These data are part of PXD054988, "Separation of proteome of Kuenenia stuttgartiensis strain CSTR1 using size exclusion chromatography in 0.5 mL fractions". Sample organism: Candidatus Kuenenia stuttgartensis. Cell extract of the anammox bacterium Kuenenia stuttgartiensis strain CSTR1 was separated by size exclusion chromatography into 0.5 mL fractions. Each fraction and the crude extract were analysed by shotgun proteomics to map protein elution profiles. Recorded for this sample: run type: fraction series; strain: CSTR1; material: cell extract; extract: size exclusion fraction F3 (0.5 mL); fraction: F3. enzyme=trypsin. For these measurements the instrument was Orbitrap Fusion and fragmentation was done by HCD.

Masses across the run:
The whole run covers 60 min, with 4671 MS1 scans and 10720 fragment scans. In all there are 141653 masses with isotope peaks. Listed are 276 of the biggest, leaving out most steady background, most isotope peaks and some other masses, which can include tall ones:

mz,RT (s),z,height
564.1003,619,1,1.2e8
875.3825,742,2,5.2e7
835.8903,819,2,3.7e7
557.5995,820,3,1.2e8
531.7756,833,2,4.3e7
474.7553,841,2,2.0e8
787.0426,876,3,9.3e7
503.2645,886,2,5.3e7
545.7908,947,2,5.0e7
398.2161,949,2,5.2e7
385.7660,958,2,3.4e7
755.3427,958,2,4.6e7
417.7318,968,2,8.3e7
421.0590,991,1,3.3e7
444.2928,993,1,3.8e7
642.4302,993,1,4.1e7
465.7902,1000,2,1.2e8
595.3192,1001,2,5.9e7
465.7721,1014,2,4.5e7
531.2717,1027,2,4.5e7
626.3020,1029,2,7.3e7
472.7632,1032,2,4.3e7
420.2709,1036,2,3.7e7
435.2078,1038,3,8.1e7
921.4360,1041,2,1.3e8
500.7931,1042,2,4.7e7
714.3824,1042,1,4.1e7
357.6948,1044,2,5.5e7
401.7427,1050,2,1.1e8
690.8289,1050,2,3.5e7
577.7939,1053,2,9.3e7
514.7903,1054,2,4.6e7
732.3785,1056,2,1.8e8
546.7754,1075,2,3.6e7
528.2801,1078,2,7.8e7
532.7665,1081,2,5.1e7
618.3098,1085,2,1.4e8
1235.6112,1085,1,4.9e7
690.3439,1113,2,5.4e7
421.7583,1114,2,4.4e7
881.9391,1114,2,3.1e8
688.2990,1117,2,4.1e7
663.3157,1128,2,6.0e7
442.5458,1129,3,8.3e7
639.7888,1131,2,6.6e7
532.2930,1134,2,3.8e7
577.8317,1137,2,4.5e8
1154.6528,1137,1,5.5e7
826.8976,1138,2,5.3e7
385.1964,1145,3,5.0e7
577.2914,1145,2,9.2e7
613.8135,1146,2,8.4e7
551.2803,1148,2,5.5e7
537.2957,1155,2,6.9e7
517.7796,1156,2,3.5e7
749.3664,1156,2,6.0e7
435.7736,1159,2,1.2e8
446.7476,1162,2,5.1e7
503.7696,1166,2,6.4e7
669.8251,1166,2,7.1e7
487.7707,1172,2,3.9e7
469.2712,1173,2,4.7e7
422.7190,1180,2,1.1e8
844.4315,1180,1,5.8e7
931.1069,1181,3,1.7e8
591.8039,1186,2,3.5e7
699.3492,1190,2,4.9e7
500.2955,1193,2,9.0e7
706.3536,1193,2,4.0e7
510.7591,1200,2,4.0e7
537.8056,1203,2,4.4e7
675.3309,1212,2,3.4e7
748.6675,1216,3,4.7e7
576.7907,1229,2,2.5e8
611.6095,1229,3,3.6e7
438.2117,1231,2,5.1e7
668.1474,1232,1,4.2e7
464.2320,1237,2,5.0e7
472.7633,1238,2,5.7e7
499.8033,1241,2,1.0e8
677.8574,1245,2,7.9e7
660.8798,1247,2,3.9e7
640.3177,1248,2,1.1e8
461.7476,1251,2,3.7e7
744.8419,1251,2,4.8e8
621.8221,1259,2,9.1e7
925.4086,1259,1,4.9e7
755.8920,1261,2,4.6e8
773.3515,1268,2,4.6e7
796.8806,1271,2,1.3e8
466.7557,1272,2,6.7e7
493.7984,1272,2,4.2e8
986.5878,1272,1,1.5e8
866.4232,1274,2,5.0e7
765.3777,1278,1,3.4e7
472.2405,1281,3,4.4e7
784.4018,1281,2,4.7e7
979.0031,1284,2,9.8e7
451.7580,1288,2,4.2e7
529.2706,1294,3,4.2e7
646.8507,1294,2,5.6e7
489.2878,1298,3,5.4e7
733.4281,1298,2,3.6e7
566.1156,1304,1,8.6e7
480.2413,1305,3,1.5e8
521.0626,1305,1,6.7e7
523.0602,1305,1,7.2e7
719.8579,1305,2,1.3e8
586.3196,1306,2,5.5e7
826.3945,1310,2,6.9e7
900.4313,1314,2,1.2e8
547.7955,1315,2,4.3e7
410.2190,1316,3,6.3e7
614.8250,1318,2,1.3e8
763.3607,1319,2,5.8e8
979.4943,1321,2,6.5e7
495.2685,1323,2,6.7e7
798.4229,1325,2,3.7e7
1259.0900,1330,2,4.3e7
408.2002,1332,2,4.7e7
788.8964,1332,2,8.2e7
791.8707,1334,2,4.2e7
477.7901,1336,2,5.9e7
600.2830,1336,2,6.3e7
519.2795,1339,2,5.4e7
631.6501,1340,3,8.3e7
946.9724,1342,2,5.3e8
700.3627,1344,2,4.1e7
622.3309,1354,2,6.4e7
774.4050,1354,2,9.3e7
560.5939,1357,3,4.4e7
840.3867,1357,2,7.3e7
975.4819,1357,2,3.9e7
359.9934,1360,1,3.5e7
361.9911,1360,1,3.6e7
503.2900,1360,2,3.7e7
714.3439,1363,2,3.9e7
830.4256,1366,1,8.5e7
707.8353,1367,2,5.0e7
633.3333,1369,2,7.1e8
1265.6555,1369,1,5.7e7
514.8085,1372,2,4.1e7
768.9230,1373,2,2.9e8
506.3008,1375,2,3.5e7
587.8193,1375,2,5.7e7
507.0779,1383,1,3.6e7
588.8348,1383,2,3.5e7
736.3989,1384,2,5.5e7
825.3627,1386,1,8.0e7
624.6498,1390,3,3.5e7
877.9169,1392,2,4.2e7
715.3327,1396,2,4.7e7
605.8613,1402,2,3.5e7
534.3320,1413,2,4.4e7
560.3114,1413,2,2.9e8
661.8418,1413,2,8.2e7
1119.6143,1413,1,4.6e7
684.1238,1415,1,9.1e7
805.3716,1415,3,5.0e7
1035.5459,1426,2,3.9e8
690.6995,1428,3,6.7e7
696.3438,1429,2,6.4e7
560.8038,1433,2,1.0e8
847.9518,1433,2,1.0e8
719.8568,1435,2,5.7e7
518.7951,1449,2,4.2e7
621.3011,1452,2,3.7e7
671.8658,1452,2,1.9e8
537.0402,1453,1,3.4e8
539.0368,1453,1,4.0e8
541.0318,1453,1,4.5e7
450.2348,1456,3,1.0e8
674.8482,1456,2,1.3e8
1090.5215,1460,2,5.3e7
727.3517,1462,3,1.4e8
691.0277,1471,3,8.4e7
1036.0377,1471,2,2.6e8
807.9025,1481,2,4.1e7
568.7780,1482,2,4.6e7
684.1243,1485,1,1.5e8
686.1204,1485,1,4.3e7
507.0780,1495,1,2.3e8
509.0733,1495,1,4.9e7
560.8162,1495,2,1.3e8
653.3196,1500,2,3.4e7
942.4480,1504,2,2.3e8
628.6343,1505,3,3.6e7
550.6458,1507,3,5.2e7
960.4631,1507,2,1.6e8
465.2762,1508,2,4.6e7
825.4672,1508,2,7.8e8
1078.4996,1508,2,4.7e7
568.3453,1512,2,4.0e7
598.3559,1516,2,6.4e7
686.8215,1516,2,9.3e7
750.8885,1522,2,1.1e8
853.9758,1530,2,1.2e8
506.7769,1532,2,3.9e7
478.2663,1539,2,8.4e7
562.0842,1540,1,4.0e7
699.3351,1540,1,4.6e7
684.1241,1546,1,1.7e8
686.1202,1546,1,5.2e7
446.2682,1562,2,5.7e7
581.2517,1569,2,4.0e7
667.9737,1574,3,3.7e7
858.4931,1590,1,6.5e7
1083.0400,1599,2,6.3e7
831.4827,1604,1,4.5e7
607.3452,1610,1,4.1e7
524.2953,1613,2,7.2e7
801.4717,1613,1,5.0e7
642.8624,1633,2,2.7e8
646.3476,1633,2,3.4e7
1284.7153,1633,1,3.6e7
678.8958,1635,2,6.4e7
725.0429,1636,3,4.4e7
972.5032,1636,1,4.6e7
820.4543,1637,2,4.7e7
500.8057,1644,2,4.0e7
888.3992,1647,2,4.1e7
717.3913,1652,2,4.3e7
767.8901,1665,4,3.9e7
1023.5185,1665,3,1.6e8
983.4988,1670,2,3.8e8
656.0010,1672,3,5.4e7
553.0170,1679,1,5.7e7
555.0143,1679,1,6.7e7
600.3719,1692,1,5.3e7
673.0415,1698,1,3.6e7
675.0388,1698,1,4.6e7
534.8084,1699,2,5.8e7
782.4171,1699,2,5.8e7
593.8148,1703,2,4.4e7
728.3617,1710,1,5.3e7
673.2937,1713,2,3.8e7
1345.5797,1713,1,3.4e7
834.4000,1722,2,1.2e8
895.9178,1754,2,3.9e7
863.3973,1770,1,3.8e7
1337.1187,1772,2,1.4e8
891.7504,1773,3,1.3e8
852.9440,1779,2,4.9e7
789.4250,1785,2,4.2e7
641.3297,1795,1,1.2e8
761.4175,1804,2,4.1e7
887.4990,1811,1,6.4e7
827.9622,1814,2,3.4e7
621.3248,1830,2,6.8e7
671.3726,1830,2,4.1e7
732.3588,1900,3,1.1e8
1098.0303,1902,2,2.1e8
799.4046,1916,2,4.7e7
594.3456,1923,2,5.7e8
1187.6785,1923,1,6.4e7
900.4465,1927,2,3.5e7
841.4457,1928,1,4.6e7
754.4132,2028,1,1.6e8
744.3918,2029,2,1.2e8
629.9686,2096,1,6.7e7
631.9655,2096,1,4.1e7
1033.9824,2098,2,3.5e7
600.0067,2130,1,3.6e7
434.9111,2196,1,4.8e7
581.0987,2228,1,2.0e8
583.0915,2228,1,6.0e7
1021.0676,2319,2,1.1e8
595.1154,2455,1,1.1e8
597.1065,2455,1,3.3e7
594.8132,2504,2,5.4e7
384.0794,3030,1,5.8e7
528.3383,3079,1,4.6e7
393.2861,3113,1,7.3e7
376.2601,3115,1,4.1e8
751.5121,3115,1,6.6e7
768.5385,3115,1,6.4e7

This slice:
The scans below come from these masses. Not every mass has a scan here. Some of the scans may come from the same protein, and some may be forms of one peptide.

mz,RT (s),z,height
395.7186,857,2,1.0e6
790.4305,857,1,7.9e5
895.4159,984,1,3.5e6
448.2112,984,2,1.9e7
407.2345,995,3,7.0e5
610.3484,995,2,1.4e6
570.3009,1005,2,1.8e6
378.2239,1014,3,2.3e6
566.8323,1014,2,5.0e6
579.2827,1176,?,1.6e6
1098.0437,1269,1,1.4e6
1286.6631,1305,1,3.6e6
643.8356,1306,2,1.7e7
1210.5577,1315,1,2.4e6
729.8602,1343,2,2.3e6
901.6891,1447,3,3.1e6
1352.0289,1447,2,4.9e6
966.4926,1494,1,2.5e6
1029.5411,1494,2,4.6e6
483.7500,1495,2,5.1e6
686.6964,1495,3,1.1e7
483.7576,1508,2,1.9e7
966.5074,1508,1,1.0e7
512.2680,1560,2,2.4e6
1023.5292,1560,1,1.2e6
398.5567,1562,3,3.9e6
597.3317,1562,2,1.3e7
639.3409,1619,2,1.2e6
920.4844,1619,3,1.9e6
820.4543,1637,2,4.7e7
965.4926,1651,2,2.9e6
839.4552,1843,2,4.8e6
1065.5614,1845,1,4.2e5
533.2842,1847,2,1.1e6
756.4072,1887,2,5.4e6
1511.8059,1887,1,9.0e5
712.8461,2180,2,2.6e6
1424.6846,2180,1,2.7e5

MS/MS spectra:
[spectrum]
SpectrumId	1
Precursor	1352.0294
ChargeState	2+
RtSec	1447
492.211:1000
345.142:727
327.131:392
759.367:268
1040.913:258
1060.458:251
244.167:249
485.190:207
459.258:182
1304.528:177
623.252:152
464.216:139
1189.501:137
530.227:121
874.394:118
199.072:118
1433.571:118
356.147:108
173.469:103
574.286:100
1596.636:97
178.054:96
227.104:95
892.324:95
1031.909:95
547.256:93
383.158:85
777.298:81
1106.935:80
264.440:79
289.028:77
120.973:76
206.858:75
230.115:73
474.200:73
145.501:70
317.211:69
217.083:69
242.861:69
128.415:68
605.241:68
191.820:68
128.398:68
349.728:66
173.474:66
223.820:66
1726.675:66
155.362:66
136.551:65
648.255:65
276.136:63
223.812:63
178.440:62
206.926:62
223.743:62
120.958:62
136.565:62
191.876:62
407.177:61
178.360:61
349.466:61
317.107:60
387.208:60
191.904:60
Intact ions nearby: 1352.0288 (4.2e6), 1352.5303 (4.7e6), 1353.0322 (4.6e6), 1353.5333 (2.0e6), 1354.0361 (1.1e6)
Candidate: DTQFMPEEEYEDEGEDGQDGGTPK
Probability correct: 99%
Protein: Putative (Tetraheme) protein (KsCSTR_07920, A0A6G7GL72, Kuenenia stuttgartiensis)
Matched peaks:
244.167 y(2)
459.258 y(5)
574.286 y(6)
759.367 y(8)
874.394 y(9)
1060.458 y(11)
1189.501 y(12)
1304.528 y(13)
1433.571 y(14)
1596.636 y(15)
1040.913 y(19)++
217.083 b(2)
345.142 b(3)
492.211 b(4)
623.252 b(5)
1031.909 y(19)-H2O++
199.072 b(2)-H2O
327.131 b(3)-H2O
474.200 b(4)-H2O
605.241 b(5)-H2O
464.216 a(4)
227.104 internal-PE
230.115 internal-TQ
276.136 internal-QF
356.147 internal-PEE
407.177 internal-QFM
485.190 internal-PEEE
648.255 internal-PEEEY
777.298 internal-PEEEYE

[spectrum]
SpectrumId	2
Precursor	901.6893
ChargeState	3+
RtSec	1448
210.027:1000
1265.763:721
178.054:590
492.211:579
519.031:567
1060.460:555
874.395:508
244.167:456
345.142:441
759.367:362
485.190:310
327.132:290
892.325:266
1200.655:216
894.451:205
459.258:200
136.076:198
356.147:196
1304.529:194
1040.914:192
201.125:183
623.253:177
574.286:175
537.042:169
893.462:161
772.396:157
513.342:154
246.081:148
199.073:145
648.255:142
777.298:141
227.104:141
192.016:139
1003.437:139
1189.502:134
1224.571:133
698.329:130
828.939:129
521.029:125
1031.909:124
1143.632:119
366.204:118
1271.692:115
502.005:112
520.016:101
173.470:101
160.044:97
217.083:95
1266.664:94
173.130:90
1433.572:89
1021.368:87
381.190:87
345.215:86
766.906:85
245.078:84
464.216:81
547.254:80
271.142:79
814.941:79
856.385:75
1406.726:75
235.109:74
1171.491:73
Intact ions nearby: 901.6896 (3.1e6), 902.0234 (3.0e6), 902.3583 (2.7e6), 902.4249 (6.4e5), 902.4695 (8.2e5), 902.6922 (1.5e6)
The same neutral mass as scan 1, at another charge and at about the same time. Recurring here: scan 1's y(6), y(8), y(9), y(11), y(12), y(13), y(14) and y(19)++.
Candidate: DTQFMPEEEYEDEGEDGQDGGTPK
Probability correct: 99%
Protein: Putative (Tetraheme) protein (KsCSTR_07920, A0A6G7GL72, Kuenenia stuttgartiensis)
Matched peaks:
244.167 y(2)
345.215 y(3)
459.258 y(5)
574.286 y(6)
759.367 y(8)
874.395 y(9)
1003.437 y(10)
1060.460 y(11)
1189.502 y(12)
1304.529 y(13)
1433.572 y(14)
1040.914 y(19)++
217.083 b(2)
345.142 b(3)
492.211 b(4)
623.253 b(5)
856.385 y(9)-H2O
1171.491 y(12)-H2O
1031.909 y(19)-H2O++
199.073 b(2)-H2O
327.132 b(3)-H2O
464.216 a(4)
227.104 internal-PE
245.078 internal-ED
356.147 internal-PEE
485.190 internal-PEEE
648.255 internal-PEEEY
777.298 internal-PEEEYE
136.076 imm. Y

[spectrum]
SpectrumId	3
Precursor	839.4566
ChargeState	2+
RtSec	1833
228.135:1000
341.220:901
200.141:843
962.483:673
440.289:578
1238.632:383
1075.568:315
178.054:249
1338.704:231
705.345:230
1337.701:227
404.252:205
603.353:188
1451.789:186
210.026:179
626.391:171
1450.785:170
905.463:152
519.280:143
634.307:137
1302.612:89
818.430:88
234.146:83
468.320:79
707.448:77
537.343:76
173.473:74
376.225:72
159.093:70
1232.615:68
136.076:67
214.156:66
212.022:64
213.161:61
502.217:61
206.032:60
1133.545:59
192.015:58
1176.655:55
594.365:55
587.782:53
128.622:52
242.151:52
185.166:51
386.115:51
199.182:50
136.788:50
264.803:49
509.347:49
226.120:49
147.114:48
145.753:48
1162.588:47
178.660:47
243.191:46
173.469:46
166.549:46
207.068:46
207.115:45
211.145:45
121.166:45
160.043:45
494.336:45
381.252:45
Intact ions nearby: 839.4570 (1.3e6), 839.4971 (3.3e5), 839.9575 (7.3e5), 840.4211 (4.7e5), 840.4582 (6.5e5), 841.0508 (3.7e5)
Candidate: [+57.0215]-AVIVYLGSIADDGLSK
Probability correct: 75%
Protein: Putative (Tetraheme) protein (KsCSTR_07920, A0A6G7GL72, Kuenenia stuttgartiensis), if the peptide is right
Matched peaks:
147.114 y(1)
234.146 y(2)
404.252 y(4)
519.280 y(5)
634.307 y(6)
705.345 y(7)
818.430 y(8)
905.463 y(9)
962.483 y(10)
1075.568 y(11)
1238.632 y(12)
1337.701 y(13)
1450.785 y(14)
228.135 b(2)
341.220 b(3)
440.289 b(4)
603.353 b(5)
200.141 a(2)
185.166 internal-VI-CO
213.161 internal-VI
376.225 internal-IVY
136.076 imm. Y
1338.704 y(13) isotope
1451.789 y(14) isotope

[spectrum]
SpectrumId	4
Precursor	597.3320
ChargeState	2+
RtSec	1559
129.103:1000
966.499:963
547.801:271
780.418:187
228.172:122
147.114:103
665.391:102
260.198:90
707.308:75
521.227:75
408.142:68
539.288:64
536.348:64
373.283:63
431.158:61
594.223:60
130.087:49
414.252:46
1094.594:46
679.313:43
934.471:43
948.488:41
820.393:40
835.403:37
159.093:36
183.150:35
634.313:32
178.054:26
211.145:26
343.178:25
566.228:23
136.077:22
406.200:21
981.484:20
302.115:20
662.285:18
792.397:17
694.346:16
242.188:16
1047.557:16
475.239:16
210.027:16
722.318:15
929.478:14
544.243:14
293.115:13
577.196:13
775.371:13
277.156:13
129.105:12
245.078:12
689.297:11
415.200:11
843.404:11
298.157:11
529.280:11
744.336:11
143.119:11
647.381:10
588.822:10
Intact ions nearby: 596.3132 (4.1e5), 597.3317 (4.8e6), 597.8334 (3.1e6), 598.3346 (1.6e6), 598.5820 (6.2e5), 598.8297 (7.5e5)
Candidate: VKWDEYLLK
Probability correct: 99%
Protein: Putative (Tetraheme) protein (KsCSTR_07920, A0A6G7GL72, Kuenenia stuttgartiensis)
Matched peaks:
147.114 y(1)
260.198 y(2)
373.283 y(3)
536.348 y(4)
665.391 y(5)
780.418 y(6)
966.499 y(7)
1094.594 y(8)
547.801 y(8)++
228.172 b(2)
414.252 b(3)
529.280 b(4)
934.471 b(7)
1047.557 b(8)
129.103 y(1)-H2O
130.087 y(1)-NH3
242.188 y(2)-H2O
647.381 y(5)-H2O
948.488 y(7)-H2O
475.239 y(7)-NH3++
539.288 y(8)-NH3++
211.145 b(2)-NH3
588.822 parent-NH3++
245.078 internal-DE
277.156 internal-YL
293.115 internal-EY
302.115 internal-WD
406.200 internal-EYL
408.142 internal-DEY
431.158 internal-WDE
521.227 internal-DEYL
594.223 internal-WDEY
136.077 imm. Y
159.093 imm. W

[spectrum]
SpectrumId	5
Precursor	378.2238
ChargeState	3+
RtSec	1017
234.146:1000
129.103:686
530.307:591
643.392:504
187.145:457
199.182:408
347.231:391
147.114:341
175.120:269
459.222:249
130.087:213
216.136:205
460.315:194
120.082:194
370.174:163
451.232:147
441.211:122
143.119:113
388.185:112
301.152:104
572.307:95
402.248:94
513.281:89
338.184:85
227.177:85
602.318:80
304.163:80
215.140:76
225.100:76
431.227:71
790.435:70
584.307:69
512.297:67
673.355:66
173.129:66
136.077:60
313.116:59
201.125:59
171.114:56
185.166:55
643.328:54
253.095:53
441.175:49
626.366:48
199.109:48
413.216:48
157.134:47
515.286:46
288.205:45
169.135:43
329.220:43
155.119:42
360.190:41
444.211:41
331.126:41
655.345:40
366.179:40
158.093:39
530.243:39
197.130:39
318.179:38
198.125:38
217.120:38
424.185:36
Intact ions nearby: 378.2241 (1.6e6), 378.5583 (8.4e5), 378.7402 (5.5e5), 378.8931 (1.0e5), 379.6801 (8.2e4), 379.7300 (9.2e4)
Candidate: TIKGDSALISK
Probability correct: 99%
Protein: Putative (Tetraheme) protein (KsCSTR_07920, A0A6G7GL72, Kuenenia stuttgartiensis)
Matched peaks:
147.114 y(1)
234.146 y(2)
347.231 y(3)
460.315 y(4)
790.435 y(8)
215.140 b(2)
515.286 b(5)
602.318 b(6)
673.355 b(7)
129.103 y(1)-H2O
130.087 y(1)-NH3
216.136 y(2)-H2O
217.120 y(2)-NH3
329.220 y(3)-H2O
197.130 b(2)-H2O
584.307 b(6)-H2O
655.345 b(7)-H2O
187.145 a(2)
301.152 internal-KGD
331.126 internal-GDSA
388.185 internal-KGDS

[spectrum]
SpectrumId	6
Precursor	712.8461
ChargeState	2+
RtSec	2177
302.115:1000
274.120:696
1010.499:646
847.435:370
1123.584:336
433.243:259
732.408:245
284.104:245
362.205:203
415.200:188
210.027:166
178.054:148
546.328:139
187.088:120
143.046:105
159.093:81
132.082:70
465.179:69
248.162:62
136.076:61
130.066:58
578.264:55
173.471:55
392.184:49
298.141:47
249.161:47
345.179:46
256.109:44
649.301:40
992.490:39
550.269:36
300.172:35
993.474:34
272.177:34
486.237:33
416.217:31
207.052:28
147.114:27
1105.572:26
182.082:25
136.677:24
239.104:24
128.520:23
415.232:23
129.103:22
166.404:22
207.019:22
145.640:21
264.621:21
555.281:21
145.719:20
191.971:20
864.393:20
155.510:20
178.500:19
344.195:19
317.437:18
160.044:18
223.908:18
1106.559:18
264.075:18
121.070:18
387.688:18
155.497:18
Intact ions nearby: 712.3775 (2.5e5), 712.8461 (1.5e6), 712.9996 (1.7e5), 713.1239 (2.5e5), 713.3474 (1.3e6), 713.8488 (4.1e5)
Candidate: DWLYDWLANTK
Probability correct: 99%
Protein: Putative (Tetraheme) protein (KsCSTR_07920, A0A6G7GL72, Kuenenia stuttgartiensis)
Matched peaks:
147.114 y(1)
248.162 y(2)
362.205 y(3)
433.243 y(4)
546.328 y(5)
732.408 y(6)
847.435 y(7)
1010.499 y(8)
1123.584 y(9)
302.115 b(2)
415.200 b(3)
578.264 b(4)
129.103 y(1)-H2O
344.195 y(3)-H2O
345.179 y(3)-NH3
415.232 y(4)-H2O
416.217 y(4)-NH3
992.490 y(8)-H2O
993.474 y(8)-NH3
1105.572 y(9)-H2O
1106.559 y(9)-NH3
284.104 b(2)-H2O
274.120 a(2)
550.269 a(4)
272.177 internal-WL-CO
300.172 internal-WL
392.184 internal-LYD
465.179 internal-YDW
486.237 internal-DWLA
136.076 imm. Y
159.093 imm. W

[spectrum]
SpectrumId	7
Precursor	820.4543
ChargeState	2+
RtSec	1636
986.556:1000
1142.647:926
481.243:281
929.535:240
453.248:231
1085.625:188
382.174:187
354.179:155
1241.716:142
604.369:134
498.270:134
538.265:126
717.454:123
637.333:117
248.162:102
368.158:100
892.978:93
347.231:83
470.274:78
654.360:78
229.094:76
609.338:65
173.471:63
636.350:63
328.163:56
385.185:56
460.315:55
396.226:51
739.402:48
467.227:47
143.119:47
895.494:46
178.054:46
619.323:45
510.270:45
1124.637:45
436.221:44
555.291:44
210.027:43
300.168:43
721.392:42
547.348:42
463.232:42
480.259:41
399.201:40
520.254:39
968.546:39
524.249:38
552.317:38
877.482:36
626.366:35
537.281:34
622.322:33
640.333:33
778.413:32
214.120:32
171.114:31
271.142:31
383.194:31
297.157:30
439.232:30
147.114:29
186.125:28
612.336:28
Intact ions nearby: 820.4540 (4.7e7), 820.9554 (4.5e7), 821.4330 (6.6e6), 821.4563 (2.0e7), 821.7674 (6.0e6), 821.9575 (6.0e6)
Candidate: GLGGNVGVGPDLGSIVTK
Probability correct: 99%
Protein: Putative (Tetraheme) protein (KsCSTR_07920, A0A6G7GL72, Kuenenia stuttgartiensis)
Matched peaks:
147.114 y(1)
248.162 y(2)
347.231 y(3)
460.315 y(4)
547.348 y(5)
604.369 y(6)
717.454 y(7)
929.535 y(9)
986.556 y(10)
1085.625 y(11)
1142.647 y(12)
1241.716 y(13)
171.114 b(2)
399.201 b(5)
498.270 b(6)
555.291 b(7)
654.360 b(8)
968.546 y(10)-H2O
1124.637 y(12)-H2O
382.174 b(5)-NH3
480.259 b(6)-H2O
481.243 b(6)-NH3
537.281 b(7)-H2O
538.265 b(7)-NH3
636.350 b(8)-H2O
637.333 b(8)-NH3
143.119 a(2)
470.274 a(6)
626.366 a(8)
186.125 internal-NV-CO
214.120 internal-NV
229.094 internal-GGN
271.142 internal-GNV
328.163 internal-GGNV
383.194 internal-GPDL

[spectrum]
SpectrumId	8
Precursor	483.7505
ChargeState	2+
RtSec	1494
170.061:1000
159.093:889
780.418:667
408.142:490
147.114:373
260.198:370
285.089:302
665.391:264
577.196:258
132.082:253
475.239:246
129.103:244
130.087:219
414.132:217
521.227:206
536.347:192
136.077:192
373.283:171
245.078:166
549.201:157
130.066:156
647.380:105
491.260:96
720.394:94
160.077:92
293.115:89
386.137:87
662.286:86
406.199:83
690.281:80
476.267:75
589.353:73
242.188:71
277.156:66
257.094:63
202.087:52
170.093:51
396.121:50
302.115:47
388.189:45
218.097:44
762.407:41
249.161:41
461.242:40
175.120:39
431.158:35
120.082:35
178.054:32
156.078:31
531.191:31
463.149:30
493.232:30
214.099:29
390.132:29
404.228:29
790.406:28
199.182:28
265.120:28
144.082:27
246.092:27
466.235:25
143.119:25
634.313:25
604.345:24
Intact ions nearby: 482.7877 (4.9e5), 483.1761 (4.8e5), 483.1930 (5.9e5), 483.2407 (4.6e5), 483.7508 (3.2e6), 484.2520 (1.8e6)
Relative to scan 4, the neutral mass is about 227.16 Da lighter. The peaks in common include scan 4's y(1), y(2), y(3), y(4), y(5) and y(6). Moved by the same mass: that scan's b(4) to 302.115 (b(2) here).
Candidate: WDEYLLK
Probability correct: 99%
Protein: Putative (Tetraheme) protein (KsCSTR_07920, A0A6G7GL72, Kuenenia stuttgartiensis)
Matched peaks:
147.114 y(1)
260.198 y(2)
373.283 y(3)
536.347 y(4)
665.391 y(5)
780.418 y(6)
302.115 b(2)
431.158 b(3)
129.103 y(1)-H2O
130.087 y(1)-NH3
242.188 y(2)-H2O
647.380 y(5)-H2O
762.407 y(6)-H2O
475.239 parent-NH3++
245.078 internal-DE
249.161 internal-YL-CO
265.120 internal-EY-CO
277.156 internal-YL
293.115 internal-EY
388.189 internal-EYL-H2O
390.132 internal-DEY-H2O
406.199 internal-EYL
408.142 internal-DEY
521.227 internal-DEYL
136.077 imm. Y
159.093 imm. W

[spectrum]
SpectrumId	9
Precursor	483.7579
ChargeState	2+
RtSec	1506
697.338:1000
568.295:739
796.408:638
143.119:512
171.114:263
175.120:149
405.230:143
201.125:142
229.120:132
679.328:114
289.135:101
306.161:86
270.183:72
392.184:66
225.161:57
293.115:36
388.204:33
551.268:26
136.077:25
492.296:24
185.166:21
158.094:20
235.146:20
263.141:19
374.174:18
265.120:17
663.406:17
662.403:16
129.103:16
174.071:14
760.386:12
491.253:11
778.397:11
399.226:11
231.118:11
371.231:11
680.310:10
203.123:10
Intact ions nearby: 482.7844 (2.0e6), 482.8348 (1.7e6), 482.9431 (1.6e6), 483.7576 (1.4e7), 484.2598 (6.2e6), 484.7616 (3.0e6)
Candidate: GLVEYVMR
Probability correct: 99%
Protein: Putative (Tetraheme) protein (KsCSTR_07920, A0A6G7GL72, Kuenenia stuttgartiensis)
Matched peaks:
175.120 y(1)
306.161 y(2)
405.230 y(3)
568.295 y(4)
697.338 y(5)
796.408 y(6)
171.114 b(2)
270.183 b(3)
399.226 b(4)
158.094 y(1)-NH3
289.135 y(2)-NH3
388.204 y(3)-NH3
551.268 y(4)-NH3
679.328 y(5)-H2O
680.310 y(5)-NH3
778.397 y(6)-H2O
143.119 a(2)
371.231 a(4)
201.125 internal-VE-CO
203.123 internal-VM-CO
229.120 internal-VE
231.118 internal-VM
235.146 internal-YV-CO
263.141 internal-YV
265.120 internal-EY-CO
293.115 internal-EY
374.174 internal-VEY-H2O
392.184 internal-VEY
491.253 internal-VEYV
136.077 imm. Y

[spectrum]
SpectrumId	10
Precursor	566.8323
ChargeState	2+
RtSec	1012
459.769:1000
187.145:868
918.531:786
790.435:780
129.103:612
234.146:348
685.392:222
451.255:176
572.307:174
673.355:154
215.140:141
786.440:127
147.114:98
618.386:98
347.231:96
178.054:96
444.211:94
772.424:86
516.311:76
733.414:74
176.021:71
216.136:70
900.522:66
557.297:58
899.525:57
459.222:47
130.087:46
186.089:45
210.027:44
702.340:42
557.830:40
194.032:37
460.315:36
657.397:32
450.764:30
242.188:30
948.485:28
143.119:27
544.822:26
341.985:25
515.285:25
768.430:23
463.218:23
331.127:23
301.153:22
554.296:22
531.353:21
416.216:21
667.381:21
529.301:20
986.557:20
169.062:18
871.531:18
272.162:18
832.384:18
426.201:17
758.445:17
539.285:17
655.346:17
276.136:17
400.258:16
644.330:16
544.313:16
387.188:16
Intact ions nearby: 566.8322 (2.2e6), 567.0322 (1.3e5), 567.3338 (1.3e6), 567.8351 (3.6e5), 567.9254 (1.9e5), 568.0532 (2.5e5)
The same neutral mass as scan 5, in a different charge state and at about the same time. The peaks in common include scan 5's b(2), b(5), b(7), y(1), y(2), y(3), y(4) and y(8).
Candidate: TIKGDSALISK
Probability correct: 99%
Protein: Putative (Tetraheme) protein (KsCSTR_07920, A0A6G7GL72, Kuenenia stuttgartiensis)
Matched peaks:
147.114 y(1)
234.146 y(2)
347.231 y(3)
460.315 y(4)
531.353 y(5)
618.386 y(6)
733.414 y(7)
790.435 y(8)
918.531 y(9)
459.769 y(9)++
516.311 y(10)++
215.140 b(2)
400.258 b(4)
515.285 b(5)
673.355 b(7)
786.440 b(8)
899.525 b(9)
986.557 b(10)
129.103 y(1)-H2O
130.087 y(1)-NH3
216.136 y(2)-H2O
772.424 y(8)-H2O
900.522 y(9)-H2O
450.764 y(9)-H2O++
451.255 y(9)-NH3++
655.346 b(7)-H2O
768.430 b(8)-H2O
187.145 a(2)
758.445 a(8)
871.531 a(9)
557.830 parent-H2O++
242.188 internal-IK
272.162 internal-SAL
301.153 internal-KGD
331.127 internal-GDSA
387.188 internal-DSAL

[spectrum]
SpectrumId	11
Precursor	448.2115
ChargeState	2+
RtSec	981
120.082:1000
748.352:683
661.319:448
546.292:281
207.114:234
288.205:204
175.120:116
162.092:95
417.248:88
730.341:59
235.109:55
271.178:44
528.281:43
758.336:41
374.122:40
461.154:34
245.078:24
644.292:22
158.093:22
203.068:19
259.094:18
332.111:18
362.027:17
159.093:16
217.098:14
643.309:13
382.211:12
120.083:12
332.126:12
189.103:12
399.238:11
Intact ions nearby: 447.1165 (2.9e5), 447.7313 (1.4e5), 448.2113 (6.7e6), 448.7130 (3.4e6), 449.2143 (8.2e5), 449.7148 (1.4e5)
Candidate: FSDEEIR
Probability correct: 99%
Protein: Putative (Tetraheme) protein (KsCSTR_07920, A0A6G7GL72, Kuenenia stuttgartiensis)
Matched peaks:
175.120 y(1)
288.205 y(2)
417.248 y(3)
546.292 y(4)
661.319 y(5)
748.352 y(6)
235.109 b(2)
158.093 y(1)-NH3
271.178 y(2)-NH3
399.238 y(3)-H2O
528.281 y(4)-H2O
643.309 y(5)-H2O
644.292 y(5)-NH3
730.341 y(6)-H2O
217.098 b(2)-H2O
332.126 b(3)-H2O
207.114 a(2)
203.068 internal-SD
245.078 internal-DE
259.094 internal-EE
332.111 internal-SDE
374.122 internal-DEE
461.154 internal-SDEE
120.082 imm. F

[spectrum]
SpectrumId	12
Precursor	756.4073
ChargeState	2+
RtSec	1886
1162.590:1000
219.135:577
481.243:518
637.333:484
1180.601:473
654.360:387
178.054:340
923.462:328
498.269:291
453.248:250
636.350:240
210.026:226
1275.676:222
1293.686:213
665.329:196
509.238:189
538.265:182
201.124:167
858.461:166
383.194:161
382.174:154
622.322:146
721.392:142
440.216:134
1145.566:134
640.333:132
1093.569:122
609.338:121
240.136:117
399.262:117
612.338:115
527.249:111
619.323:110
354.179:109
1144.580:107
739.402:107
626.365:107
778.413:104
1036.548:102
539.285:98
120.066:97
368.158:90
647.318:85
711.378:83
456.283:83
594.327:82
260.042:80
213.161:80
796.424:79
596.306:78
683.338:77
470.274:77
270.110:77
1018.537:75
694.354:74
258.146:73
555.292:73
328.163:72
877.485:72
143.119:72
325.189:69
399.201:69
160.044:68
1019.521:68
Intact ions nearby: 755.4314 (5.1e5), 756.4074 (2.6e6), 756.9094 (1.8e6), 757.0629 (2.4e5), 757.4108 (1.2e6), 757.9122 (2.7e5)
Relative to scan 7, this peptide measures about 128.09 Da lighter. Recurring here: scan 7's b(5), b(6), b(7) and b(8). Shifted by that mass: that scan's y(2) to 120.066 (y(1) here), y(3) to 219.135 (y(2) here), y(10) to 858.461 (y(9) here).
Candidate: GLGGNVGVGPDLGSIVT
Probability correct: 99%
Protein: Putative (Tetraheme) protein (KsCSTR_07920, A0A6G7GL72, Kuenenia stuttgartiensis)
Matched peaks:
120.066 y(1)
219.135 y(2)
858.461 y(9)
399.201 b(5)
498.269 b(6)
555.292 b(7)
654.360 b(8)
711.378 b(9)
923.462 b(11)
1036.548 b(12)
1093.569 b(13)
1180.601 b(14)
1293.686 b(15)
201.124 y(2)-H2O
382.174 b(5)-NH3
481.243 b(6)-NH3
538.265 b(7)-NH3
636.350 b(8)-H2O
637.333 b(8)-NH3
694.354 b(9)-NH3
1018.537 b(12)-H2O
1019.521 b(12)-NH3
1162.590 b(14)-H2O
1275.676 b(15)-H2O
143.119 a(2)
470.274 a(6)
626.365 a(8)
213.161 internal-IV
240.136 internal-LGS-H2O
258.146 internal-LGS
270.110 internal-GPD
328.163 internal-GGNV
383.194 internal-GPDL

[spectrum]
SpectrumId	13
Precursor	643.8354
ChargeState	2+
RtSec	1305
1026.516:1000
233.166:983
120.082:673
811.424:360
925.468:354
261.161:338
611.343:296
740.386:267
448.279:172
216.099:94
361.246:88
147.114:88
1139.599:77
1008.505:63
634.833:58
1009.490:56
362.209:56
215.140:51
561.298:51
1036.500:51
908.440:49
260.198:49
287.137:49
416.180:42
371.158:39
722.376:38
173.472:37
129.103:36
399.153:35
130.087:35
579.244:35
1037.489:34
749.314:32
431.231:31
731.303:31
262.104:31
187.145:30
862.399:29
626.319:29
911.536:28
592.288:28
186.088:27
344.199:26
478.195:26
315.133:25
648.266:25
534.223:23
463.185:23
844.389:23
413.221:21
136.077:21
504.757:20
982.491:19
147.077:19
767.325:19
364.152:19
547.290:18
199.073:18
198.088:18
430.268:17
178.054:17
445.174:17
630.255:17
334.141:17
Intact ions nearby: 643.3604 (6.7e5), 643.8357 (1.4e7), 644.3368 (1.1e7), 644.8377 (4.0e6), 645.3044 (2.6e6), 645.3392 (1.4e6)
Candidate: FLTNAEYSTIK
Probability correct: 99%
Protein: Putative (Tetraheme) protein (KsCSTR_07920, A0A6G7GL72, Kuenenia stuttgartiensis)
Matched peaks:
147.114 y(1)
260.198 y(2)
361.246 y(3)
448.279 y(4)
611.343 y(5)
740.386 y(6)
811.424 y(7)
925.468 y(8)
1026.516 y(9)
1139.599 y(10)
261.161 b(2)
362.209 b(3)
547.290 b(5)
129.103 y(1)-H2O
130.087 y(1)-NH3
430.268 y(4)-H2O
722.376 y(6)-H2O
908.440 y(8)-NH3
1008.505 y(9)-H2O
1009.490 y(9)-NH3
504.757 y(9)-H2O++
561.298 y(10)-H2O++
344.199 b(3)-H2O
233.166 a(2)
634.833 parent-H2O++
186.088 internal-NA
187.145 internal-LT-CO
198.088 internal-TN-H2O
215.140 internal-LT
216.099 internal-TN
287.137 internal-TNA
315.133 internal-NAE
364.152 internal-AEY
416.180 internal-TNAE
478.195 internal-NAEY
120.082 imm. F
136.077 imm. Y

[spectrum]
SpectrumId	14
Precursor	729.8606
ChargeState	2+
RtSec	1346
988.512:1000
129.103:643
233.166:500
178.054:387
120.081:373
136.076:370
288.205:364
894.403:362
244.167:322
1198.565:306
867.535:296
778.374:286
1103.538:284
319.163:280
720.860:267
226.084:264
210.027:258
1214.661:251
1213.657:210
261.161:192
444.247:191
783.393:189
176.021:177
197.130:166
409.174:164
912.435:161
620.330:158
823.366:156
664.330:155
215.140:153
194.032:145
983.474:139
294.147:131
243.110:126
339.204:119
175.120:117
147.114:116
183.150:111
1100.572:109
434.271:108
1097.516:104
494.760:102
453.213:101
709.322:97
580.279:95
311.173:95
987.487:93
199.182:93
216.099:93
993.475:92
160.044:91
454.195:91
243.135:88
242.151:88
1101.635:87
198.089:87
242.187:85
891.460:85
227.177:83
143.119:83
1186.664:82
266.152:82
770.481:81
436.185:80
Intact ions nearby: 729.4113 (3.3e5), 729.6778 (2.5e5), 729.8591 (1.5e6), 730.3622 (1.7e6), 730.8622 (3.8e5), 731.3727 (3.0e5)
Relative to scan 13, this peptide measures about 172.05 Da heavier. Recurring here: that scan's b(2). Shifted by that mass: that scan's y(1) to 319.163 (y(3) here), y(4) to 620.330 (y(6) here), y(5) to 783.393 (y(7) here), y(6) to 912.435 (y(8) here), y(7) to 983.474 (y(9) here).
Candidate: FLTNAEYSTIKGD
Probability correct: 99%
Protein: Putative (Tetraheme) protein (KsCSTR_07920, A0A6G7GL72, Kuenenia stuttgartiensis)
Matched peaks:
319.163 y(3)
620.330 y(6)
783.393 y(7)
912.435 y(8)
983.474 y(9)
1097.516 y(10)
1198.565 y(11)
261.161 b(2)
233.166 a(2)
720.860 parent-H2O++
120.081 imm. F
136.076 imm. Y

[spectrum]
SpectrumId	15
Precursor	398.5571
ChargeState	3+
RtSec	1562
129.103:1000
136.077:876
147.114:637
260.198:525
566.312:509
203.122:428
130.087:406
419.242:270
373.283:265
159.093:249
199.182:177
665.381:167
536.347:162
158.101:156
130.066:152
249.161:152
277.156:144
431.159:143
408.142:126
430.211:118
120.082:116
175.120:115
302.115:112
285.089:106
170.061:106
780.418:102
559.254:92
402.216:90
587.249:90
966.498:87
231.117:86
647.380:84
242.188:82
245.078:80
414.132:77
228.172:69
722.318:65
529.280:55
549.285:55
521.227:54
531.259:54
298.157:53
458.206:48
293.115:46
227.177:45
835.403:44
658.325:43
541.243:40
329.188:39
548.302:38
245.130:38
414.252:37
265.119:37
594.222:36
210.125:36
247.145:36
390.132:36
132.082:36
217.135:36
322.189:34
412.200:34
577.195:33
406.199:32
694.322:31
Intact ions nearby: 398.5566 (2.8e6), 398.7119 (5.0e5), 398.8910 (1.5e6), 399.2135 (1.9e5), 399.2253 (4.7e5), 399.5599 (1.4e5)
Same neutral mass as scan 4, at another charge and at about the same time. Recurring here: scan 4's b(3), b(4), y(1), y(2), y(3), y(4), y(6) and y(7).
Candidate: VKWDEYLLK
Probability correct: 99%
Protein: Putative (Tetraheme) protein (KsCSTR_07920, A0A6G7GL72, Kuenenia stuttgartiensis)
Matched peaks:
147.114 y(1)
260.198 y(2)
373.283 y(3)
536.347 y(4)
780.418 y(6)
966.498 y(7)
228.172 b(2)
414.252 b(3)
529.280 b(4)
658.325 b(5)
129.103 y(1)-H2O
130.087 y(1)-NH3
242.188 y(2)-H2O
647.380 y(5)-H2O
199.182 internal-LL-CO
227.177 internal-LL
245.078 internal-DE
249.161 internal-YL-CO
265.119 internal-EY-CO
277.156 internal-YL
293.115 internal-EY
302.115 internal-WD
390.132 internal-DEY-H2O
406.199 internal-EYL
408.142 internal-DEY
430.211 internal-KWD
431.159 internal-WDE
521.227 internal-DEYL
559.254 internal-KWDE
594.222 internal-WDEY
136.077 imm. Y
159.093 imm. W

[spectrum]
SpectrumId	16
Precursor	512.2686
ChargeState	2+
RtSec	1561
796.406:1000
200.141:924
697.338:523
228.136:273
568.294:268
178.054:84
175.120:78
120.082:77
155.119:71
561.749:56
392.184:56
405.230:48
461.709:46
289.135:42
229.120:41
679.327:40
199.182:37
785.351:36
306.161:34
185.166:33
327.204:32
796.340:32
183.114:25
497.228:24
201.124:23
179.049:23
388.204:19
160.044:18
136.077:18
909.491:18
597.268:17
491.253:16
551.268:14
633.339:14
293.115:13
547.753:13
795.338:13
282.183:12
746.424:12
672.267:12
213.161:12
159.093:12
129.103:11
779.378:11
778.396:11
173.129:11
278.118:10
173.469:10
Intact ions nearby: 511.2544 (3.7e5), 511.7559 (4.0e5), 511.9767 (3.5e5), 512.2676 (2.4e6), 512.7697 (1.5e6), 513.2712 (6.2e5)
Compared with scan 9, the neutral mass is about 57.02 Da heavier. Shared peaks include scan 9's y(1), y(2), y(3), y(4), y(5) and y(6). Shifted by that mass: that scan's b(2) to 228.136, b(3) to 327.204.
Candidate: [+57.0215]-GLVEYVMR
Probability correct: 85%
Protein: Putative (Tetraheme) protein (KsCSTR_07920, A0A6G7GL72, Kuenenia stuttgartiensis)
Matched peaks:
175.120 y(1)
306.161 y(2)
405.230 y(3)
568.294 y(4)
697.338 y(5)
796.406 y(6)
909.491 y(7)
228.136 b(2)
327.204 b(3)
289.135 y(2)-NH3
388.204 y(3)-NH3
551.268 y(4)-NH3
679.327 y(5)-H2O
778.396 y(6)-H2O
779.378 y(6)-NH3
200.141 a(2)
185.166 internal-LV-CO
201.124 internal-VE-CO
213.161 internal-LV
229.120 internal-VE
293.115 internal-EY
392.184 internal-VEY
491.253 internal-VEYV
136.077 imm. Y

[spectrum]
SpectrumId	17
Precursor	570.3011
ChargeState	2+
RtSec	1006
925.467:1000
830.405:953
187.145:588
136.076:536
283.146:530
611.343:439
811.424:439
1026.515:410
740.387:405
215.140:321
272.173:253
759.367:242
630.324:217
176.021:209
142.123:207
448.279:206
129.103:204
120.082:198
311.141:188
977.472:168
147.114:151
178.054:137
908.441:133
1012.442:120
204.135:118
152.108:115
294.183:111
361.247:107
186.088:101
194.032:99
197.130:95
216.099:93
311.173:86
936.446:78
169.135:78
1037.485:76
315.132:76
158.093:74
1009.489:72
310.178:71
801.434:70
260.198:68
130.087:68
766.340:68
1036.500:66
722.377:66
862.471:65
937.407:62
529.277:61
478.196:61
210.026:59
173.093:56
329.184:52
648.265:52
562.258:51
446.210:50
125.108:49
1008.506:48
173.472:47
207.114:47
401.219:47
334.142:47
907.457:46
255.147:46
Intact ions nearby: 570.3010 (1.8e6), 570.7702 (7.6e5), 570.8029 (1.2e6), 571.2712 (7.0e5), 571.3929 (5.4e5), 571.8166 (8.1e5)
Compared with scan 13, this peptide measures about 147.07 Da lighter. The peaks in common include scan 13's y(2), y(3), y(4), y(5), y(6), y(7), y(8) and y(9). Shifted by that mass: that scan's b(3) to 215.140 (b(2) here).
Candidate: LTNAEYSTIK
Probability correct: 99%
Protein: Putative (Tetraheme) protein (KsCSTR_07920, A0A6G7GL72, Kuenenia stuttgartiensis)
Matched peaks:
147.114 y(1)
260.198 y(2)
361.247 y(3)
448.279 y(4)
611.343 y(5)
740.387 y(6)
811.424 y(7)
925.467 y(8)
1026.515 y(9)
215.140 b(2)
329.184 b(3)
129.103 y(1)-H2O
130.087 y(1)-NH3
722.377 y(6)-H2O
907.457 y(8)-H2O
908.441 y(8)-NH3
1008.506 y(9)-H2O
1009.489 y(9)-NH3
197.130 b(2)-H2O
311.173 b(3)-H2O
187.145 a(2)
158.093 internal-NA-CO
186.088 internal-NA
216.099 internal-TN
315.132 internal-NAE
478.196 internal-NAEY
136.076 imm. Y

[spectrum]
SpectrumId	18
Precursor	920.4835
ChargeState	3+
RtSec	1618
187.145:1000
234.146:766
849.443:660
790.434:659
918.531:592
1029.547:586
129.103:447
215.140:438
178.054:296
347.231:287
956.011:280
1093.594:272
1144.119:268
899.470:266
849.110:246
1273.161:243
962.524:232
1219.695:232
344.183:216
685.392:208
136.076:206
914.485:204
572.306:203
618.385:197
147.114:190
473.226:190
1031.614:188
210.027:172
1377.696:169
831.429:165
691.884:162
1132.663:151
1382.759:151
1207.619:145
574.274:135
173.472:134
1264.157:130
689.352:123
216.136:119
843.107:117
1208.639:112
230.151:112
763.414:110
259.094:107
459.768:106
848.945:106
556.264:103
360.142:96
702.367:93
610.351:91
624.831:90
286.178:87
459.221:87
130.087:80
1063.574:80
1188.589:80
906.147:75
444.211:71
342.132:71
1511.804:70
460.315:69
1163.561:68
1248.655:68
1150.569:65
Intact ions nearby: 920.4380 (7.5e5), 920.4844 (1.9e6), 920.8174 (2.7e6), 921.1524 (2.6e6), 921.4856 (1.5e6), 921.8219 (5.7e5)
Relative to scan 10, this peptide measures about 1626.78 Da heavier. Recurring here: scan 10's y(1), y(2), y(3), y(4), y(6), y(8), y(9) and y(9)++.
Candidate: TIEETKFLTNAEYSTIKGDSALISK
Probability correct: 99%
Protein: Putative (Tetraheme) protein (KsCSTR_07920, A0A6G7GL72, Kuenenia stuttgartiensis)
Matched peaks:
147.114 y(1)
234.146 y(2)
347.231 y(3)
460.315 y(4)
618.385 y(6)
790.434 y(8)
918.531 y(9)
459.768 y(9)++
1031.614 y(10)
1132.663 y(11)
1219.695 y(12)
610.351 y(12)++
1382.759 y(13)
691.884 y(13)++
1511.804 y(14)
848.945 y(16)++
899.470 y(17)++
956.011 y(18)++
1029.547 y(19)++
1093.594 y(20)++
1144.119 y(21)++
1208.639 y(22)++
1273.161 y(23)++
849.110 y(23)+++
215.140 b(2)
344.183 b(3)
473.226 b(4)
574.274 b(5)
702.367 b(6)
849.443 b(7)
962.524 b(8)
1063.574 b(9)
1248.655 b(11)
624.831 b(11)++
1377.696 b(12)
689.352 b(12)++
1150.569 b(21)++
129.103 y(1)-H2O
130.087 y(1)-NH3
216.136 y(2)-H2O
1264.157 y(23)-H2O++
556.264 b(5)-H2O
831.429 b(7)-H2O
187.145 a(2)
914.485 parent-H2O+++
230.151 internal-TK
259.094 internal-EE
342.132 internal-EET-H2O
360.142 internal-EET
136.076 imm. Y

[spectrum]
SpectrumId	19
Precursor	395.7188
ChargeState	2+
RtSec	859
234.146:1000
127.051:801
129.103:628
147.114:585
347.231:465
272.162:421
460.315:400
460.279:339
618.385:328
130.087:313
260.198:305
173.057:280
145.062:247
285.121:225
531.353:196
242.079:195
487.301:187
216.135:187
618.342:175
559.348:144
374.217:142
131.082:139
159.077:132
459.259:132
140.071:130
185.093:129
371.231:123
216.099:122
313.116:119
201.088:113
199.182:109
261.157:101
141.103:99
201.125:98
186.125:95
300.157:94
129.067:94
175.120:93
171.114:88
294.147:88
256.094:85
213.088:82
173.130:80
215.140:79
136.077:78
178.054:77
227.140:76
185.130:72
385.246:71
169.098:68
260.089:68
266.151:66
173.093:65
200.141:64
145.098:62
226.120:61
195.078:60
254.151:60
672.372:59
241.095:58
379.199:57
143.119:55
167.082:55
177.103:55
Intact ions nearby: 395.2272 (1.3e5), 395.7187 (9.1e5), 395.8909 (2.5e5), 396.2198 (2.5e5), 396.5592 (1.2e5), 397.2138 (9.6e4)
Against scan 5, the neutral mass is about 342.23 Da lighter. Recurring here: that scan's y(1), y(2), y(3) and y(4). Moved by the same mass: that scan's b(5) to 173.057 (b(2) here), b(6) to 260.089 (b(3) here).
Candidate: GDSALISK
Probability correct: 99%
Protein: Putative (Tetraheme) protein (KsCSTR_07920, A0A6G7GL72, Kuenenia stuttgartiensis)
Matched peaks:
147.114 y(1)
234.146 y(2)
347.231 y(3)
460.315 y(4)
531.353 y(5)
618.385 y(6)
173.057 b(2)
260.089 b(3)
129.103 y(1)-H2O
130.087 y(1)-NH3
216.135 y(2)-H2O
242.079 b(3)-H2O
313.116 b(4)-H2O
145.062 a(2)
254.151 internal-SAL-H2O
272.162 internal-SAL
385.246 internal-SALI

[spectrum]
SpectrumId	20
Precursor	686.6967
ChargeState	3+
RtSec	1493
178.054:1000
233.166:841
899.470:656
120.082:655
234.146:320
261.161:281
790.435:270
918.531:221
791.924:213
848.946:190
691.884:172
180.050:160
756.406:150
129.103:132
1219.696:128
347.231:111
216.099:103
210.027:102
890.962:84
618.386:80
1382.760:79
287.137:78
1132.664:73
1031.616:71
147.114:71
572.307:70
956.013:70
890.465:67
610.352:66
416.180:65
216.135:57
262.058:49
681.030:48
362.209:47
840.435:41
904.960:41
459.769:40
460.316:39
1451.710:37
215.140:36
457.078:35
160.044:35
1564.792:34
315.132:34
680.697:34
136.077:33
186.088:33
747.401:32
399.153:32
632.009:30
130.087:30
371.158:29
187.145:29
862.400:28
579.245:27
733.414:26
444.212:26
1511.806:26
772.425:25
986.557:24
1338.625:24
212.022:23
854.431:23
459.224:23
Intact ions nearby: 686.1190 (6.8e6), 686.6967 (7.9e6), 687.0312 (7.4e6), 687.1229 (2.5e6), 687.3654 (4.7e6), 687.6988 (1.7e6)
Relative to scan 14, the neutral mass is about 599.36 Da heavier. Shared peaks include that scan's b(2). Moved by the same mass: that scan's y(3) to 918.531 (y(9) here), y(6) to 1219.696 (y(12) here), y(7) to 1382.760 (y(13) here), y(8) to 1511.806 (y(14) here).
Candidate: FLTNAEYSTIKGDSALISK
Probability correct: 99%
Protein: Putative (Tetraheme) protein (KsCSTR_07920, A0A6G7GL72, Kuenenia stuttgartiensis)
Matched peaks:
147.114 y(1)
234.146 y(2)
347.231 y(3)
460.316 y(4)
618.386 y(6)
733.414 y(7)
790.435 y(8)
918.531 y(9)
459.769 y(9)++
1031.616 y(10)
1132.664 y(11)
1219.696 y(12)
610.352 y(12)++
1382.760 y(13)
691.884 y(13)++
1511.806 y(14)
756.406 y(14)++
791.924 y(15)++
848.946 y(16)++
899.470 y(17)++
956.013 y(18)++
261.161 b(2)
362.209 b(3)
129.103 y(1)-H2O
130.087 y(1)-NH3
216.135 y(2)-H2O
772.425 y(8)-H2O
747.401 y(14)-H2O++
840.435 y(16)-NH3++
890.465 y(17)-H2O++
890.962 y(17)-NH3++
459.224 b(4)-NH3
233.166 a(2)
680.697 parent-H2O+++
681.030 parent-NH3+++
186.088 internal-NA
187.145 internal-LT-CO
215.140 internal-LT
216.099 internal-TN
287.137 internal-TNA
315.132 internal-NAE
416.180 internal-TNAE
120.082 imm. F
136.077 imm. Y

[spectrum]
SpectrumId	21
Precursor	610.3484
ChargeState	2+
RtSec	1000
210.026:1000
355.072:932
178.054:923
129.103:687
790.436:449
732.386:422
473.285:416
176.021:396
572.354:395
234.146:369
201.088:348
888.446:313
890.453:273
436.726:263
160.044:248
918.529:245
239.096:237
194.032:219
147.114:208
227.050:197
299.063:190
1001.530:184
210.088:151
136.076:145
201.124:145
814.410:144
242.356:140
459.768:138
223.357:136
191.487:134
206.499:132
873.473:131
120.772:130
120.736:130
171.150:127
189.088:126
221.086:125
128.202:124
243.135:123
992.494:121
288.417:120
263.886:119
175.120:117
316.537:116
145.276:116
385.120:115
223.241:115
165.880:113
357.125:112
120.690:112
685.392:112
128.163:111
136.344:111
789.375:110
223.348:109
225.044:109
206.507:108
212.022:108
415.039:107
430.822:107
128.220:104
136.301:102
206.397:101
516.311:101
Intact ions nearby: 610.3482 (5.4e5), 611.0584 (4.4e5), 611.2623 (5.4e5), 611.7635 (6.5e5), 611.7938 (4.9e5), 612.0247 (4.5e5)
Relative to scan 10, the neutral mass is about 87.03 Da heavier. Shared peaks include that scan's y(1), y(2), y(8), y(9), y(9)++ and y(10)++. Moved by the same mass: scan 10's b(8) to 873.473 (b(9) here).
Candidate: STIKGDSALISK
Probability correct: 90%
Protein: Putative (Tetraheme) protein (KsCSTR_07920, A0A6G7GL72, Kuenenia stuttgartiensis)
Matched peaks:
147.114 y(1)
234.146 y(2)
790.436 y(8)
918.529 y(9)
459.768 y(9)++
516.311 y(10)++
189.088 b(2)
873.473 b(9)
129.103 y(1)-H2O

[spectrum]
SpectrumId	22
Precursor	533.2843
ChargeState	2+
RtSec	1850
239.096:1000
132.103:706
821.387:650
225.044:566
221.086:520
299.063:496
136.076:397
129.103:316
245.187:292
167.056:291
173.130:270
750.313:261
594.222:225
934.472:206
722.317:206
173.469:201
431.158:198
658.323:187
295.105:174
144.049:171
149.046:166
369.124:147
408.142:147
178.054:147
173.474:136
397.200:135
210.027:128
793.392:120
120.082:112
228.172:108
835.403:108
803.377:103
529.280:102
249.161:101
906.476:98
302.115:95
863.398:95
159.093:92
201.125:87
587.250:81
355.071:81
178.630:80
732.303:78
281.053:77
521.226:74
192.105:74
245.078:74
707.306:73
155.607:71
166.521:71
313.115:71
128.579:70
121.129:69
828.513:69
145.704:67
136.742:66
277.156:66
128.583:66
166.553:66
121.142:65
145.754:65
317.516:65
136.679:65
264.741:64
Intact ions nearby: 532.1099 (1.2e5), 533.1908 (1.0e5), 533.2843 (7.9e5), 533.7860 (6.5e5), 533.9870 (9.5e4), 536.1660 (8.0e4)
Compared with scan 4, this peptide measures about 128.10 Da lighter. Recurring here: that scan's b(2), b(4) and b(7). Shifted by that mass: that scan's y(2) to 132.103 (y(1) here), y(3) to 245.187 (y(2) here).
Candidate: VKWDEYLL
Probability correct: 98%
Protein: Putative (Tetraheme) protein (KsCSTR_07920, A0A6G7GL72, Kuenenia stuttgartiensis)
Matched peaks:
132.103 y(1)
245.187 y(2)
228.172 b(2)
529.280 b(4)
658.323 b(5)
821.387 b(6)
934.472 b(7)
803.377 b(6)-H2O
793.392 a(6)
906.476 a(7)
408.142 internal-DEY
431.158 internal-WDE
521.226 internal-DEYL
594.222 internal-WDEY
136.076 imm. Y
159.093 imm. W

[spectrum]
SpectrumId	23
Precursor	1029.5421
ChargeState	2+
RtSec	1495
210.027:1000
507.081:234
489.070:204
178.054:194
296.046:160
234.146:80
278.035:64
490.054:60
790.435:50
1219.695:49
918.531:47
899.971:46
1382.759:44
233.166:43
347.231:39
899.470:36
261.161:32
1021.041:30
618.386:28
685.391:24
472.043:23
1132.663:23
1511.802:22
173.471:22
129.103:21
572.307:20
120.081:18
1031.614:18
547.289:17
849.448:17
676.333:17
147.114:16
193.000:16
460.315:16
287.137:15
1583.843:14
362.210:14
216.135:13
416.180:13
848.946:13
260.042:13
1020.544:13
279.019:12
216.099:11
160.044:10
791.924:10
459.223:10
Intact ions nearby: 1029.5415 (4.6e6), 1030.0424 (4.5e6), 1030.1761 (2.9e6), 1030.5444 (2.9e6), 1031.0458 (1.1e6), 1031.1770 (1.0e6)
The same neutral mass as scan 20, in a different charge state and at about the same time. Recurring here: scan 20's y(10), y(11), y(12), y(13), y(14), y(15)++, y(16)++ and y(17)++.
Candidate: FLTNAEYSTIKGDSALISK
Probability correct: 99%
Protein: Putative (Tetraheme) protein (KsCSTR_07920, A0A6G7GL72, Kuenenia stuttgartiensis)
Matched peaks:
147.114 y(1)
234.146 y(2)
347.231 y(3)
460.315 y(4)
618.386 y(6)
790.435 y(8)
918.531 y(9)
1031.614 y(10)
1132.663 y(11)
1219.695 y(12)
1382.759 y(13)
1511.802 y(14)
791.924 y(15)++
848.946 y(16)++
899.470 y(17)++
261.161 b(2)
362.210 b(3)
547.289 b(5)
676.333 b(6)
129.103 y(1)-H2O
216.135 y(2)-H2O
459.223 b(4)-NH3
233.166 a(2)
1020.544 parent-H2O++
1021.041 parent-NH3++
287.137 internal-TNA
416.180 internal-TNAE
120.081 imm. F
849.448 y(16)++ isotope
899.971 y(17)++ isotope

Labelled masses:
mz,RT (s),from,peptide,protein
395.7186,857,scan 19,GDSALISK,Putative (Tetraheme) protein (A0A6G7GL72)
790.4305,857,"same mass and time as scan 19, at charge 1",GDSALISK,Putative (Tetraheme) protein (A0A6G7GL72)
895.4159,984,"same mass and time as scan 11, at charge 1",FSDEEIR,Putative (Tetraheme) protein (A0A6G7GL72)
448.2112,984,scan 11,FSDEEIR,Putative (Tetraheme) protein (A0A6G7GL72)
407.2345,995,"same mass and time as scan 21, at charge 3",STIKGDSALISK,Putative (Tetraheme) protein (A0A6G7GL72)
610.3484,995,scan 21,STIKGDSALISK,Putative (Tetraheme) protein (A0A6G7GL72)
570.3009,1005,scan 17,LTNAEYSTIK,Putative (Tetraheme) protein (A0A6G7GL72)
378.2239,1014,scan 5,TIKGDSALISK,Putative (Tetraheme) protein (A0A6G7GL72)
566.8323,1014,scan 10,TIKGDSALISK,Putative (Tetraheme) protein (A0A6G7GL72)
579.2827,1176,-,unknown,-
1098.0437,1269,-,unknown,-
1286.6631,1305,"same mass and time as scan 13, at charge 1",FLTNAEYSTIK,Putative (Tetraheme) protein (A0A6G7GL72)
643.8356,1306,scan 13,FLTNAEYSTIK,Putative (Tetraheme) protein (A0A6G7GL72)
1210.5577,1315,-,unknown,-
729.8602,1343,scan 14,FLTNAEYSTIKGD,Putative (Tetraheme) protein (A0A6G7GL72)
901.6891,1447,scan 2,DTQFMPEEEYEDEGEDGQDGGTPK,Putative (Tetraheme) protein (A0A6G7GL72)
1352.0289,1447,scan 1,DTQFMPEEEYEDEGEDGQDGGTPK,Putative (Tetraheme) protein (A0A6G7GL72)
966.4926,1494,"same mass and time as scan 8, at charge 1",WDEYLLK,Putative (Tetraheme) protein (A0A6G7GL72)
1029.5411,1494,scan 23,FLTNAEYSTIKGDSALISK,Putative (Tetraheme) protein (A0A6G7GL72)
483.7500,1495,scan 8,WDEYLLK,Putative (Tetraheme) protein (A0A6G7GL72)
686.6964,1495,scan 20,FLTNAEYSTIKGDSALISK,Putative (Tetraheme) protein (A0A6G7GL72)
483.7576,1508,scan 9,GLVEYVMR,Putative (Tetraheme) protein (A0A6G7GL72)
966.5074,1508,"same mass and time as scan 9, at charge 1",GLVEYVMR,Putative (Tetraheme) protein (A0A6G7GL72)
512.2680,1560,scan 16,[+57.0215]-GLVEYVMR,Putative (Tetraheme) protein (A0A6G7GL72)
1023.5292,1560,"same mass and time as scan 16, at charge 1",[+57.0215]-GLVEYVMR,Putative (Tetraheme) protein (A0A6G7GL72)
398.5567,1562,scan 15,VKWDEYLLK,Putative (Tetraheme) protein (A0A6G7GL72)
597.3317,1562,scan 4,VKWDEYLLK,Putative (Tetraheme) protein (A0A6G7GL72)
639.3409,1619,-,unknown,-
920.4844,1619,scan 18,TIEETKFLTNAEYSTIKGDSALISK,Putative (Tetraheme) protein (A0A6G7GL72)
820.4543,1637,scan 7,GLGGNVGVGPDLGSIVTK,Putative (Tetraheme) protein (A0A6G7GL72)
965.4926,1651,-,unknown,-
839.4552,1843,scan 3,[+57.0215]-AVIVYLGSIADDGLSK (uncertain),"Putative (Tetraheme) protein (A0A6G7GL72), if the peptide is right"
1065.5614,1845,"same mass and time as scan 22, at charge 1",VKWDEYLL,Putative (Tetraheme) protein (A0A6G7GL72)
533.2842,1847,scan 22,VKWDEYLL,Putative (Tetraheme) protein (A0A6G7GL72)
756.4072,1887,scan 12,GLGGNVGVGPDLGSIVT,Putative (Tetraheme) protein (A0A6G7GL72)
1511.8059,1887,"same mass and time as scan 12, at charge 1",GLGGNVGVGPDLGSIVT,Putative (Tetraheme) protein (A0A6G7GL72)
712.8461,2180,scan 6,DWLYDWLANTK,Putative (Tetraheme) protein (A0A6G7GL72)
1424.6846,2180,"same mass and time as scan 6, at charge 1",DWLYDWLANTK,Putative (Tetraheme) protein (A0A6G7GL72)

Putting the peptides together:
- Scans 1, 2, 4, 5, 6, 7, 8, 9, 10, 11, 12, 13, 14, 15, 16, 17, 18, 19, 20, 21, 22 and 23: 17 peptides of Putative (Tetraheme) protein (KsCSTR_07920, A0A6G7GL72, Kuenenia stuttgartiensis). These scans cover residues 131-139, 176-193, 197-207 and 220-283 of its 500 residues. Scan 3 may belong here too.